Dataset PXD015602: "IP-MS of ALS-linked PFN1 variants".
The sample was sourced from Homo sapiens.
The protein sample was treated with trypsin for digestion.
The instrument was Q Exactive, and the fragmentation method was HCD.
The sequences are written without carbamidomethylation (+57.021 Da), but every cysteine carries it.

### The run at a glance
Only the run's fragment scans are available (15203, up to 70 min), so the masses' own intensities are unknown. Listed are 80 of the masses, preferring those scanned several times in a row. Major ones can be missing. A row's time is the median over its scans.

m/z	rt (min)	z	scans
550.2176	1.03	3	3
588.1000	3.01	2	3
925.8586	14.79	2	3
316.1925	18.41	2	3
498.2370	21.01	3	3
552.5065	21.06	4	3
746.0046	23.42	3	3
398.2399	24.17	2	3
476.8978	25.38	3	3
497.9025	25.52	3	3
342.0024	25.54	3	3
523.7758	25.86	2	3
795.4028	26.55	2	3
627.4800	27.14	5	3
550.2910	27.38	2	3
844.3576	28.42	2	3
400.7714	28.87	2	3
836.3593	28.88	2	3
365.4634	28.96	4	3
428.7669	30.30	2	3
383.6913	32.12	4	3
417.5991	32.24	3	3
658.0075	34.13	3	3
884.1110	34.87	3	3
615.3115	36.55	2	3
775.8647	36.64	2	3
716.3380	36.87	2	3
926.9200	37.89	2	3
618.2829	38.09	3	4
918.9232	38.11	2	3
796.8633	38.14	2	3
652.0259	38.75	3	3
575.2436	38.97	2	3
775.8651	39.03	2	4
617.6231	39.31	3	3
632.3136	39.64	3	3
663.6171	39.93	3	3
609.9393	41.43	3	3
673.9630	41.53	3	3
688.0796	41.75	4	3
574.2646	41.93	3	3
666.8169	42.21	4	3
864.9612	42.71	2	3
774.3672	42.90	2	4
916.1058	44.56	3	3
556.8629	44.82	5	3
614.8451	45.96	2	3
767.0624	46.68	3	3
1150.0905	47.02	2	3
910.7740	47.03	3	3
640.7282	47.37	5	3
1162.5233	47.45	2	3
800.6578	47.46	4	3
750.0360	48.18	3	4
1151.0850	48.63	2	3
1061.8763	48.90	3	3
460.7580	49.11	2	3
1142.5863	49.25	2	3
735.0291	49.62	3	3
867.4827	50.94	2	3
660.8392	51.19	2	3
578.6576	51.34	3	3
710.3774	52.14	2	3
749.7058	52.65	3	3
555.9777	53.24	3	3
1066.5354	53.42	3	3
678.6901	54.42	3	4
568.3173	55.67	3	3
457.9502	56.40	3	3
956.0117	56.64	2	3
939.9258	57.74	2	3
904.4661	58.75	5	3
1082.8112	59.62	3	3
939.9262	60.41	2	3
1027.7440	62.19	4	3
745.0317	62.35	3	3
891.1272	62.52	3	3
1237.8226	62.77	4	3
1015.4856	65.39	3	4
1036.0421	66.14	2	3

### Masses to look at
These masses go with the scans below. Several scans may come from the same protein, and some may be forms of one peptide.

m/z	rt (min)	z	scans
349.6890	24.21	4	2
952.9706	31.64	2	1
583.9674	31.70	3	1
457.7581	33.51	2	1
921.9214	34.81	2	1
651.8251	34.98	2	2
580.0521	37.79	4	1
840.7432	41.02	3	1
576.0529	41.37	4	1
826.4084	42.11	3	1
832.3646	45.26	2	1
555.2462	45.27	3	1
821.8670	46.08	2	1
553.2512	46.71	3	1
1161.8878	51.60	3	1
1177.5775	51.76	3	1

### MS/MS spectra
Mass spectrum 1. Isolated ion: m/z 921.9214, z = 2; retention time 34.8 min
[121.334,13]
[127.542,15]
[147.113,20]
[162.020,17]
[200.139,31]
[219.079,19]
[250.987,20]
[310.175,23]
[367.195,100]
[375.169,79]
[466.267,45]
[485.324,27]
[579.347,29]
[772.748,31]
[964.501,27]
Shortlist:
- NLM[Oxidation]ADGTCQDAAIVGYK, 90%
From: Profilin-1 (PFN1, P07737)
Peak labels:
* 367.195 = y3
* 375.169 = b3
* 466.267 = y4
* 200.139 = a2
* 579.347 = y5
* 964.501 = y9
* 310.175 = y2
* 147.113 = y1
* 219.079 = internal M[Oxidation]A

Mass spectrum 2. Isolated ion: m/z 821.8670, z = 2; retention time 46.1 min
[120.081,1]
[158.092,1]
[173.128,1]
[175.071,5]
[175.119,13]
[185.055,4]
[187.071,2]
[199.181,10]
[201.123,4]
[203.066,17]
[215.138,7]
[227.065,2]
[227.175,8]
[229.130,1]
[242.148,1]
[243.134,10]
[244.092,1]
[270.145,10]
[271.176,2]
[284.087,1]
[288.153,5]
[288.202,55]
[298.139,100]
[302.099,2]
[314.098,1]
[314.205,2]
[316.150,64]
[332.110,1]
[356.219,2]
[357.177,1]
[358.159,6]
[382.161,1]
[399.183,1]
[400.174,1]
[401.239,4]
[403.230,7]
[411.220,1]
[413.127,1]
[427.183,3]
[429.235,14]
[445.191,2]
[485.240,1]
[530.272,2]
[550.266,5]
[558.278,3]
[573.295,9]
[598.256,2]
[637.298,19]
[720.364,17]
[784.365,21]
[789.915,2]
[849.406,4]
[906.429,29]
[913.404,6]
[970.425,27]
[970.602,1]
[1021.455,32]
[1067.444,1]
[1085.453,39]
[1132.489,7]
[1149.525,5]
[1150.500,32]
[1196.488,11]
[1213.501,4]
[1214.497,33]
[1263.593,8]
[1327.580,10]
Shortlist:
- DSLLQ[Deamidated]DGEFSM[Oxidation]DLR, 99%
From: Profilin-1 (PFN1, P07737)
Peak labels:
* 298.139 = b3-18
* 316.150 = b3
* 288.202 = y2
* 1085.453 = y9
* 1214.497 = y10
* 1021.455 = y9-64
* 1150.500 = y10-64
* 906.429 = y8-64
* 970.425 = y8
* 784.365 = y6
* 637.298 = y5
* 720.364 = y6-64
* 203.066 = b2
* 429.235 = b4
* 175.119 = y1
* 1196.488 = y10-18
* 243.134 = internal LQ[Deamidated]
* 199.181 = internal LL-28
* 1327.580 = y11
* 573.295 = y5-64
* 227.175 = internal LL
* 403.230 = y3
* 215.138 = internal LQ[Deamidated]-28
* 913.404 = y7
* 358.159 = internal LQ[Deamidated]D
* 175.071 = a2
* 288.153 = a3
* 550.266 = y4
* 849.406 = y7-64
* 185.055 = b2-18
* 401.239 = a4
* 201.123 = internal SL
* 558.278 = b5
* 302.099 = internal Q[Deamidated]DG
* 314.205 = internal SLL
* 356.219 = internal LLQ[Deamidated]
* 187.071 = internal GE
* 271.176 = y2-17
* 1067.444 = y9-18
* 173.128 = internal SL-28
* 411.220 = b4-18
* 158.092 = y1-17
* 120.081 = immonium F

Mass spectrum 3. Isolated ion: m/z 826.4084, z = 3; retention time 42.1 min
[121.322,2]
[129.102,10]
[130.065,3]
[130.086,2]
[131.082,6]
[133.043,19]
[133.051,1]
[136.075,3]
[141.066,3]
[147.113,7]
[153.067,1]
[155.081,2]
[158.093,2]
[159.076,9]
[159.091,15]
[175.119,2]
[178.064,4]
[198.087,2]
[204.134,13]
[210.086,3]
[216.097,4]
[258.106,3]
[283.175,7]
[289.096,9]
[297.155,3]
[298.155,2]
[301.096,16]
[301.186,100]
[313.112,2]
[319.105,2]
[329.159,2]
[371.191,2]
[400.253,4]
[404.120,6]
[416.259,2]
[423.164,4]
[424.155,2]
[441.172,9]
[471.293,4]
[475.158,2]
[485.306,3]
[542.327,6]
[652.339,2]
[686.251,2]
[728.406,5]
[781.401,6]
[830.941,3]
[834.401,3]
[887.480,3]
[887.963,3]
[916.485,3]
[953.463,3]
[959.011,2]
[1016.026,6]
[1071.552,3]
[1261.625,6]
Shortlist:
- GTCQDAAIVGYKDSPSVWAAVPGK, 99%
From: Profilin-1 (PFN1, P07737)
Peak labels:
* 301.186 = y3
* 133.043 = immonium C(cam)
* 301.096 = b3-18
* 159.091 = immonium W
* 204.134 = y2
* 129.102 = y1-18
* 159.076 = b2
* 289.096 = internal CQ
* 283.175 = y3-18
* 147.113 = y1
* 131.082 = a2
* 1016.026 = y20(2+)
* 542.327 = y6
* 404.120 = internal CQD
* 781.401 = y15(2+)
* 728.406 = y7
* 400.253 = y4
* 471.293 = y5
* 830.941 = y16(2+)
* 887.480 = y17(2+)
* 1071.552 = y21-17(2+)
* 141.066 = b2-18
* 258.106 = internal DAA
* 136.075 = immonium Y
* 371.191 = internal DAAI
* 319.105 = b3
* 686.251 = b7-18
* 329.159 = internal WAA
* 475.158 = internal CQDA
* 155.081 = internal PG
* 130.086 = y1-17

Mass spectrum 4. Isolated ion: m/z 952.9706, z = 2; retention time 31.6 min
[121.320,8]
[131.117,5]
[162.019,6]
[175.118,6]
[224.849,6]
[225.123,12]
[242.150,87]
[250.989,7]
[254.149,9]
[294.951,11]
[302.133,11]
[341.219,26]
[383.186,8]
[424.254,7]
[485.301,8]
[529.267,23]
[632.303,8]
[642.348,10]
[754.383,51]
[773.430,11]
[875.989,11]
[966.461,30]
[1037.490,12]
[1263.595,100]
Shortlist:
- IQVTAEPEAPDGPAGPEAR, 90%
From: Ankyrin repeat domain-containing protein SOWAHC (SOWAHC, Q53LP3)
Peak labels:
* 1263.595 = y13
* 242.150 = b2
* 754.383 = y8
* 966.461 = y10
* 341.219 = b3
* 529.267 = y5
* 225.123 = b2-17
* 1037.490 = y11
* 302.133 = internal TAE
* 642.348 = b6
* 632.303 = y13(2+)
* 424.254 = b4-18
* 175.118 = y1

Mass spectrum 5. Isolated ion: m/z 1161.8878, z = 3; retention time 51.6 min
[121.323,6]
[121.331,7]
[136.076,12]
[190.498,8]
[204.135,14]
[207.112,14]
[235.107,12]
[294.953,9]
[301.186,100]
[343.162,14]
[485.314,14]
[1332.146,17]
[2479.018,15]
Shortlist:
- AYIDNLMADGTCQDAAIVGYKDSPSVWAAVPGK, 60%
From: Profilin-1 (PFN1, P07737), if the peptide is right
Peak labels:
* 301.186 = y3
* 1332.146 = y26(2+)
* 343.162 = internal IDN
* 204.135 = y2
* 207.112 = a2
* 235.107 = b2
* 136.076 = immonium Y

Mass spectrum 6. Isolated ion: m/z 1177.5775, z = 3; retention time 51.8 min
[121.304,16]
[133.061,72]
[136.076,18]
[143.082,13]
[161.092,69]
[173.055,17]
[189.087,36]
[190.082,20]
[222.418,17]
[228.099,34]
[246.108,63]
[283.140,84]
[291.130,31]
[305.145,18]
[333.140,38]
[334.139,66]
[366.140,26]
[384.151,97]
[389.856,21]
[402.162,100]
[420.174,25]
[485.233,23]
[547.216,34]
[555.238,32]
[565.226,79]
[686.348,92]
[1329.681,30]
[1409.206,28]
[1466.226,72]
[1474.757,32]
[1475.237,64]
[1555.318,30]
Shortlist: none found

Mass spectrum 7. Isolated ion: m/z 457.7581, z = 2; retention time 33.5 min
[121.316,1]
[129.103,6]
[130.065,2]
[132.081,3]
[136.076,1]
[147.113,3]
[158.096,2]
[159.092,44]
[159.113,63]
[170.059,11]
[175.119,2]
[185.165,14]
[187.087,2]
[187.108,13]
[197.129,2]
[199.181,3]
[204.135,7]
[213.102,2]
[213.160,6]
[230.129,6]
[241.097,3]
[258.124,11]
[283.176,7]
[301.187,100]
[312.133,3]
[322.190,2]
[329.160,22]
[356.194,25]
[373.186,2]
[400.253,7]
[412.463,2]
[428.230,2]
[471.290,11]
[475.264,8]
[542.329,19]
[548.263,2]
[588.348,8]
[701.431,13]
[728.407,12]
Compared with scan 3, the neutral mass is about 1562.70 Da lighter. Recurring here: scan 3's y1, y2, y3, y4, y5, y6 and y7.
Shortlist:
- SVWAAVPGK, 99%
From: Profilin-1 (PFN1, P07737)
Peak labels:
* 301.187 = y3
* 159.113 = a2
* 159.092 = immonium W
* 356.194 = y7-17(2+)
* 329.160 = internal WAA
* 542.329 = y6
* 187.108 = b2
* 728.407 = y7
* 258.124 = internal WA
* 471.290 = y5
* 204.135 = y2
* 283.176 = y3-18
* 400.253 = y4
* 129.103 = y1-18
* 230.129 = internal WA-28
* 147.113 = y1
* 428.230 = internal VWAA
* 373.186 = b3
* 197.129 = internal VP

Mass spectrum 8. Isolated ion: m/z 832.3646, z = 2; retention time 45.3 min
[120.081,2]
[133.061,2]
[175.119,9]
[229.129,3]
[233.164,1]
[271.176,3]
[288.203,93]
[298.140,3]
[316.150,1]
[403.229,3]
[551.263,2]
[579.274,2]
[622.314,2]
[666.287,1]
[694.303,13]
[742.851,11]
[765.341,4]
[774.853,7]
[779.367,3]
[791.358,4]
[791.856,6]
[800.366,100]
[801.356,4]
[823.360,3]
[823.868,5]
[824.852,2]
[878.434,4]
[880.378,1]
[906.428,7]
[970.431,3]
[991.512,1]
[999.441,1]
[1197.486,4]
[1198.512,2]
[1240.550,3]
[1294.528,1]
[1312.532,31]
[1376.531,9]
Relative to scan 2, the neutral mass is about 21.00 Da heavier. Recurring here: that scan's b3, y1, y2, y3 and y8.
Shortlist:
- DSLLQDGEFSM[Oxidation]DLR, carrying a sodium ion in place of a proton (+21.982 Da) at an undetermined site, 90%
From: Profilin-1 (PFN1, P07737)
Peak labels:
* 800.366 = precursor-64(2+)
* 288.203 = y2
* 1312.532 = b12-64
* 694.303 = b6
* 742.851 = y13-64(2+)
* 175.119 = y1
* 1376.531 = b12
* 906.428 = y8-64
* 774.853 = y13(2+)
* 823.868 = precursor-18(2+) isotope
* 271.176 = y2-17
* 403.229 = y3
* 970.431 = y8
* 823.360 = precursor-18(2+)
* 298.140 = b3-18
* 120.081 = immonium F
* 316.150 = b3
* 666.287 = y11-17(2+)

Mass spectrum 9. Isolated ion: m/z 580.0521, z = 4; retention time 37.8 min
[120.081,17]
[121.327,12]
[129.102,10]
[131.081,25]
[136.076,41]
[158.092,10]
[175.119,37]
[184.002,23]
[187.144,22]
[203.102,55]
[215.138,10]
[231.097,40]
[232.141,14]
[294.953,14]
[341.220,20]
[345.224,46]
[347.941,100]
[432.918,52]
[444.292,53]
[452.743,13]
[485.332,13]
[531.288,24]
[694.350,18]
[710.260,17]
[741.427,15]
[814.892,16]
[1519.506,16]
Shortlist:
- TEQYVELHKGEVVDVM[Oxidation]VIGR, 90%
From: Gephyrin (GPHN, Q9NQX3)
Peak labels:
* 203.102 = a2
* 444.292 = y4
* 345.224 = y3
* 136.076 = immonium Y
* 231.097 = b2
* 175.119 = y1
* 741.427 = y7-64
* 232.141 = y2
* 452.743 = y8(2+)
* 158.092 = y1-17

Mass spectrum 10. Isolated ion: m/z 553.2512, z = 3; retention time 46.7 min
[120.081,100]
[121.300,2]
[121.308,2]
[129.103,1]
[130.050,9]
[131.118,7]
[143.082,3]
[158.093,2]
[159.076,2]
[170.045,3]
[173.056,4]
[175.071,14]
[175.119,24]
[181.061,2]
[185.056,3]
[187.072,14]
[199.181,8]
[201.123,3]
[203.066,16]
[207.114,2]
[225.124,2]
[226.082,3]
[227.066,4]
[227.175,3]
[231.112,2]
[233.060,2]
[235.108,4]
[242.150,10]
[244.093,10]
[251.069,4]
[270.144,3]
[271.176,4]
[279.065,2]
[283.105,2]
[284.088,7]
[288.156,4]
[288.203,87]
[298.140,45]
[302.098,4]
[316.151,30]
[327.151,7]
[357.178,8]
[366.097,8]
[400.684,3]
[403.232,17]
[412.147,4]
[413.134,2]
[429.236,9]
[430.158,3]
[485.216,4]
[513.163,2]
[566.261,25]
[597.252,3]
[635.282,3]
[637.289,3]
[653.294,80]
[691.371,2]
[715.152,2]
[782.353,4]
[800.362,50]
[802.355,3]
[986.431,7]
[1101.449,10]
Compared with scan 8, the neutral mass is about 5.98 Da lighter. Shared peaks include that scan's b3, y1, y2 and y3.
Shortlist:
- DSLLQDGEFSM[Dioxidation]DLR, 90%
From: Profilin-1 (PFN1, P07737)
Peak labels:
* 120.081 = immonium F
* 288.203 = y2
* 653.294 = y5
* 800.362 = y6
* 298.140 = b3-18
* 316.151 = b3
* 566.261 = y4
* 175.119 = y1
* 403.232 = y3
* 203.066 = b2
* 175.071 = a2
* 187.072 = internal GE
* 1101.449 = y9
* 242.150 = internal LQ
* 244.093 = internal QD
* 429.236 = b4
* 357.178 = internal LQD
* 366.097 = internal SM[Dioxidation]D
* 199.181 = internal LL-28
* 327.151 = y5(2+)
* 986.431 = y8
* 284.088 = internal DGE-18
* 302.098 = internal DGE
* 235.108 = internal FS
* 173.056 = internal DG
* 271.176 = y2-17
* 251.069 = internal SM[Dioxidation]
* 288.156 = a3
* 782.353 = y6-18
* 201.123 = internal SL
* 227.175 = internal LL
* 430.158 = internal QDGE
* 635.282 = y5-18
* 400.684 = y6(2+)
* 185.056 = b2-18
* 158.093 = y1-17
* 207.114 = internal FS-28
* 279.065 = internal M[Dioxidation]D
* 513.163 = internal FSM[Dioxidation]D
* 233.060 = internal SM[Dioxidation]-18
* 159.076 = internal GE-28

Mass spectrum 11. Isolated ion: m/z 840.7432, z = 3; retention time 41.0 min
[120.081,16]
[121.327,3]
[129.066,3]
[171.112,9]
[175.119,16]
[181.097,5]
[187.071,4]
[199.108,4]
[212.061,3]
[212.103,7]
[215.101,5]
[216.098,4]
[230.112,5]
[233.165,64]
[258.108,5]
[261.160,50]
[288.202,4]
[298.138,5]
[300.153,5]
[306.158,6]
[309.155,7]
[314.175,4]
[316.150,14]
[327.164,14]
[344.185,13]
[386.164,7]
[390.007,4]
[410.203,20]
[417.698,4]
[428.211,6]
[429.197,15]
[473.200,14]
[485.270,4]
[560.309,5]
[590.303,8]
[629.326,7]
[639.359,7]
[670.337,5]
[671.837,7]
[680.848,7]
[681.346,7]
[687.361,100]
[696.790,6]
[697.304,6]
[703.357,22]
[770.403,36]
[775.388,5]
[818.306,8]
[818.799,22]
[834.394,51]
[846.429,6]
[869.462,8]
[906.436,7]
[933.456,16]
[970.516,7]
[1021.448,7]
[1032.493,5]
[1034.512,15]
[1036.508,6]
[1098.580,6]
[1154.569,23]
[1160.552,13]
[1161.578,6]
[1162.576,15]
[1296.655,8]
Shortlist:
- FIIGESQAGEQPTQTVM[Oxidation]PGQVMR, 99%
From: Gephyrin (GPHN, Q9NQX3)
Peak labels:
* 687.361 = y6
* 233.165 = a2
* 834.394 = y7
* 261.160 = b2
* 120.081 = immonium F
* 175.119 = y1
* 933.456 = y8
* 1034.512 = y9
* 1162.576 = y10
* 327.164 = internal QPT
* 1160.552 = b11
* 344.185 = y6(2+)
* 171.112 = internal IG
* 869.462 = y8-64
* 590.303 = y5
* 681.346 = y12(2+) isotope
* 212.103 = internal TQ-18
* 671.837 = y12-18(2+)
* 970.516 = y9-64
* 309.155 = internal QPT-18
* 386.164 = internal QAGE
* 680.848 = y12(2+)
* 629.326 = b6-18
* 428.211 = internal PTQT
* 846.429 = b8
* 306.158 = y2
* 181.097 = internal PT-18
* 1032.493 = b10
* 560.309 = b5
* 300.153 = internal IGE
* 775.388 = b7
* 670.337 = y6-17
* 258.108 = internal EQ
* 230.112 = internal TQ
* 417.698 = y7(2+)
* 216.098 = internal SQ
* 199.108 = internal PT
* 187.071 = internal GE
* 129.066 = internal AG

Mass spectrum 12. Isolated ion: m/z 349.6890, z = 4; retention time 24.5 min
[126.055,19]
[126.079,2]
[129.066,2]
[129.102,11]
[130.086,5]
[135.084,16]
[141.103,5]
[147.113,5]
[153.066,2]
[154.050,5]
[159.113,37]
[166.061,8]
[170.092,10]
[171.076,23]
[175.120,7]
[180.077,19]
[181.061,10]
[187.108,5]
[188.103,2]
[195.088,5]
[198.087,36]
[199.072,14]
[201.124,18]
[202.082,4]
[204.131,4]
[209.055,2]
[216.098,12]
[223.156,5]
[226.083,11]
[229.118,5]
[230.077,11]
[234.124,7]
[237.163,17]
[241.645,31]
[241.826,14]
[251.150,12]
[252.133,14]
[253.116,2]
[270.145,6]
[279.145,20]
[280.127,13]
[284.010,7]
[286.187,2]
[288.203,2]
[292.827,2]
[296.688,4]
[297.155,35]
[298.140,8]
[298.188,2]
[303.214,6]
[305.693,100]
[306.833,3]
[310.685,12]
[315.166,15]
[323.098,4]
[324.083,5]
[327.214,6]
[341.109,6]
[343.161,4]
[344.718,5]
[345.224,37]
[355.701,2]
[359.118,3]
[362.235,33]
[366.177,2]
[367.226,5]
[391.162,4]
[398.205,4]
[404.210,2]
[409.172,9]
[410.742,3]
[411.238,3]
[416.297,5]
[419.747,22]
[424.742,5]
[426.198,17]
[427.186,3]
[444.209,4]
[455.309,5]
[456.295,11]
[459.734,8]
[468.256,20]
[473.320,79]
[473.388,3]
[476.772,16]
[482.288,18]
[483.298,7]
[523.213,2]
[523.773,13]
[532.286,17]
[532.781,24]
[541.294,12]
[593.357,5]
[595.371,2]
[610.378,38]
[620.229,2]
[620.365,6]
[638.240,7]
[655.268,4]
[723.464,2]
Shortlist:
- QSVENDIHGLRK, 99%
From: Keratin, type I cytoskeletal 18 (KRT18, P05783) (or a close relative)
Peak labels:
* 305.693 = y5(2+)
* 473.320 = y4
* 610.378 = y5
* 159.113 = internal SV-28
* 198.087 = b2-18
* 297.155 = b3-18
* 362.235 = y6(2+)
* 532.781 = y9-17(2+)
* 419.747 = y7(2+)
* 468.256 = y8-17(2+)
* 201.124 = internal VE-28
* 532.286 = y9-18(2+)
* 426.198 = b4-18
* 237.163 = y4(2+)
* 476.772 = y8(2+)
* 315.166 = b3
* 241.826 = y6(3+)
* 199.072 = b2-17
* 216.098 = b2
* 251.150 = internal IH
* 541.294 = y9(2+)
* 129.102 = y1-18
* 230.077 = internal ND
* 456.295 = y4-17
* 298.140 = b3-17
* 327.214 = internal GLR
* 341.109 = internal END-18
* 303.214 = y2
* 455.309 = y4-18
* 229.118 = internal VE
* 147.113 = y1
* 195.088 = internal HG
* 223.156 = internal IH-28
* 593.357 = y5-17
* 130.086 = y1-17
* 187.108 = internal SV
* 416.297 = y3
* 202.082 = internal ND-28
* 343.161 = internal VEN
* 655.268 = b6-18
* 444.209 = b4
* 204.131 = y5(3+)
* 359.118 = internal END
* 427.186 = b4-17
* 411.238 = y7-17(2+)
* 410.742 = y7-18(2+)
* 286.187 = y2-17
* 723.464 = y6
* 366.177 = internal DIH
* 188.103 = a2

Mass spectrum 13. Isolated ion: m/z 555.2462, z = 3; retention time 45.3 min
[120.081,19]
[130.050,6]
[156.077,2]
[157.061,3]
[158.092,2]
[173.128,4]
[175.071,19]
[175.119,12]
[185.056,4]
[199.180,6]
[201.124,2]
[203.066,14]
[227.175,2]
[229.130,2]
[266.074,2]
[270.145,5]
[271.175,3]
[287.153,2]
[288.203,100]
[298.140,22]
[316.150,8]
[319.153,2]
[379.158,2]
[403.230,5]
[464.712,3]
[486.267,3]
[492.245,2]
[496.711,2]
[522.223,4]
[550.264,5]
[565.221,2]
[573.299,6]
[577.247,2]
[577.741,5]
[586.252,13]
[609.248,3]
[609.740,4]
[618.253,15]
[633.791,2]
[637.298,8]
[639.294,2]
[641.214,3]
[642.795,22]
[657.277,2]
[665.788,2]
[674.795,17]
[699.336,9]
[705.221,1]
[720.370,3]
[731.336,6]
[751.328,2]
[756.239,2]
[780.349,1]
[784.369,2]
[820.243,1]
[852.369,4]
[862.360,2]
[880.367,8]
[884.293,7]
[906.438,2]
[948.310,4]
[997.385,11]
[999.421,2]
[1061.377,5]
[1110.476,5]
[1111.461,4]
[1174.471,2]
The same neutral mass as scan 8, at another charge and at about the same time. The peaks in common include scan 8's b3, y1, y2 and y3.
Shortlist:
- DSLLQDGEFSM[Oxidation]DLR and a sodium ion in place of a proton (+21.982 Da), position not fixed by the fragments, 90%
From: Profilin-1 (PFN1, P07737)
Peak labels:
* 288.203 = y2
* 298.140 = b3-18
* 642.795 = y11-64(2+)
* 120.081 = immonium F
* 175.071 = a2
* 674.795 = y11(2+)
* 618.253 = y10(2+)
* 203.066 = b2
* 586.252 = y10-64(2+)
* 175.119 = y1
* 699.336 = y12-64(2+)
* 316.150 = b3
* 637.298 = y5
* 880.367 = b8
* 731.336 = y12(2+)
* 199.180 = internal LL-28
* 573.299 = y5-64
* 403.230 = y3
* 550.264 = y4
* 173.128 = internal SL-28
* 185.056 = b2-18
* 609.740 = y10-17(2+)
* 852.369 = a8
* 271.175 = y2-17
* 720.370 = y6-64
* 486.267 = y4-64
* 609.248 = y10-18(2+)
* 906.438 = y8-64
* 379.158 = internal LQD[Cation:Na]
* 784.369 = y6
* 158.092 = y1-17
* 862.360 = b8-18
* 751.328 = b7
* 319.153 = y5(2+)
* 266.074 = internal QD[Cation:Na]
* 201.124 = internal SL
* 287.153 = y5-64(2+)
* 665.788 = y11-18(2+)
* 227.175 = internal LL
* 492.245 = internal LLQD[Cation:Na]

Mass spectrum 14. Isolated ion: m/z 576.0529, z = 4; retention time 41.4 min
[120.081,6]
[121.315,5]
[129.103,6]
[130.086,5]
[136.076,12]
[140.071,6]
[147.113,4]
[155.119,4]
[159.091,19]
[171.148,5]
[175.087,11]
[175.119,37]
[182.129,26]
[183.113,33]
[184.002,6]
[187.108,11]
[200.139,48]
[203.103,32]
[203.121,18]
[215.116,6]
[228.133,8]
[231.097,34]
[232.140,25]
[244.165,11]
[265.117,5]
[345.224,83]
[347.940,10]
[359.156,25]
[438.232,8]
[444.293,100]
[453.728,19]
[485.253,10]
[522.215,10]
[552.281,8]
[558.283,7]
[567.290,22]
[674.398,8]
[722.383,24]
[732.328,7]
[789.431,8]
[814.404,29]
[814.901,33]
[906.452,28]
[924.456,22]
Against scan 9, this peptide measures about 16.00 Da lighter. Shared peaks include scan 9's b2, y1, y2, y3 and y4.
Shortlist:
- TEQYVELHKGEVVDVMVIGR, 90%
From: Gephyrin (GPHN, Q9NQX3)
Peak labels:
* 444.293 = y4
* 345.224 = y3
* 175.119 = y1
* 231.097 = b2
* 814.901 = b14(2+) isotope
* 203.103 = a2
* 814.404 = b14(2+)
* 359.156 = b3
* 232.140 = y2
* 136.076 = immonium Y
* 522.215 = b4
* 789.431 = y7
* 674.398 = y6
* 215.116 = y2-17

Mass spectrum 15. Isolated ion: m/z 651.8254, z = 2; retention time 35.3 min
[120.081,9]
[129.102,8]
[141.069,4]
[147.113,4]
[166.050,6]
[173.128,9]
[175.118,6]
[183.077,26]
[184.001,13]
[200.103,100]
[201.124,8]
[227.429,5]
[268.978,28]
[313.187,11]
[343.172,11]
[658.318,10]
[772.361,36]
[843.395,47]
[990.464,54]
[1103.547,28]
Shortlist:
- AQIFANTVDN[Ammonia-loss]AR, 70%
From: Keratin, type I cytoskeletal 18 (KRT18, P05783) (or a close relative), if the peptide is right
Peak labels:
* 200.103 = b2
* 990.464 = y9
* 843.395 = y8
* 772.361 = y7
* 1103.547 = y10
* 183.077 = b2-17
* 343.172 = y3
* 313.187 = b3
* 658.318 = y6
* 120.081 = immonium F
* 173.128 = internal TV-28
* 201.124 = internal TV
* 175.118 = y1

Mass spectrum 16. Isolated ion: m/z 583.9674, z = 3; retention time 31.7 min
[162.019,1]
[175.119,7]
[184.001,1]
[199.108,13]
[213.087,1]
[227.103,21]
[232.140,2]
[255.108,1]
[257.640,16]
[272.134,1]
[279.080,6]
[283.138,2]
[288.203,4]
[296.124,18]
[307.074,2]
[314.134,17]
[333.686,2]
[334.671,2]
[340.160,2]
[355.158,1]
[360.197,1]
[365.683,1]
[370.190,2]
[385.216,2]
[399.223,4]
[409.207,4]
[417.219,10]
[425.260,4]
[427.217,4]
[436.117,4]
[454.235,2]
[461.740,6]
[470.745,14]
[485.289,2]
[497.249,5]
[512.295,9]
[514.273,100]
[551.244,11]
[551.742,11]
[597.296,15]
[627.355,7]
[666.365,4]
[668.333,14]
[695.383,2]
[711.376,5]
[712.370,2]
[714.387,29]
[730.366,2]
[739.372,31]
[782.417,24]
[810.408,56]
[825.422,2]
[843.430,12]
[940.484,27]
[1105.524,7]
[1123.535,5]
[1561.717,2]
Shortlist:
- DRLPDAAAPESLPGQGR, 99%
From: Ankyrin repeat domain-containing protein SOWAHC (SOWAHC, Q53LP3)
Peak labels:
* 514.273 = y5
* 810.408 = b8
* 739.372 = b7
* 714.387 = y7
* 940.484 = y9
* 782.417 = a8
* 227.103 = internal PE
* 296.124 = internal PES-18
* 314.134 = internal PES
* 257.640 = y5(2+)
* 597.296 = b5
* 668.333 = b6
* 470.745 = y9(2+)
* 199.108 = internal PE-28
* 843.430 = y8
* 417.219 = y4
* 175.119 = y1
* 627.355 = y6
* 1105.524 = b11-18
* 461.740 = y9-18(2+)
* 711.376 = a7
* 497.249 = y5-17
* 1123.535 = b11
* 427.217 = internal PESL
* 283.138 = internal PGQ
* 334.671 = b6(2+)
* 825.422 = y8-18
* 370.190 = b7(2+)
* 454.235 = b9(2+)
* 232.140 = y2
* 385.216 = b3
* 340.160 = internal PGQG
* 360.197 = y3
* 213.087 = internal PD
* 272.134 = b2
* 355.158 = internal PDAA
* 255.108 = b2-17

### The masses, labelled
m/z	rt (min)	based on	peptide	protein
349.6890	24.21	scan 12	QSVENDIHGLRK	KRT18 (or a close relative)
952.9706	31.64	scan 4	IQVTAEPEAPDGPAGPEAR	SOWAHC
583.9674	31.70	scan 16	DRLPDAAAPESLPGQGR	SOWAHC
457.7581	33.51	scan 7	SVWAAVPGK	PFN1
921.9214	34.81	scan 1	NLM[Oxidation]ADGTCQDAAIVGYK	PFN1
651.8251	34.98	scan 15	AQIFANTVDN[Ammonia-loss]AR (uncertain)	KRT18 (or a close relative), if the peptide is right
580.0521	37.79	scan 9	TEQYVELHKGEVVDVM[Oxidation]VIGR	GPHN
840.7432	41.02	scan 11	FIIGESQAGEQPTQTVM[Oxidation]PGQVMR	GPHN
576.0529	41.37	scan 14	TEQYVELHKGEVVDVMVIGR	GPHN
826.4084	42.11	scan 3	GTCQDAAIVGYKDSPSVWAAVPGK	PFN1
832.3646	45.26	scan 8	DSLLQDGEFSM[Oxidation]DLR + a sodium ion in place of a proton (+21.982 Da) (site open)	PFN1
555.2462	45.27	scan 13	DSLLQDGEFSM[Oxidation]DLR and a sodium ion in place of a proton (+21.982 Da), position not fixed by the fragments	PFN1
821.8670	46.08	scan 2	DSLLQ[Deamidated]DGEFSM[Oxidation]DLR	PFN1
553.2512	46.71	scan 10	DSLLQDGEFSM[Dioxidation]DLR	PFN1
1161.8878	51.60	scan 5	AYIDNLMADGTCQDAAIVGYKDSPSVWAAVPGK (uncertain)	PFN1, if the peptide is right
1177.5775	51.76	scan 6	unknown	-

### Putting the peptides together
- Scans 1, 2, 3, 7, 8, 10 and 13: 4 peptides of Profilin-1 (PFN1, P07737). These scans cover residues 10-38 and 76-89 of its 140 residues. Scan 5 may belong here too.
- Scans 4 and 16: 2 peptides of Ankyrin repeat domain-containing protein SOWAHC (SOWAHC, Q53LP3). These scans cover residues 97-132 of its 525 residues.
- Scans 9, 11 and 14: 2 peptides of Gephyrin (GPHN, Q9NQX3). These scans cover residues 388-410 and 716-735 of its 736 residues.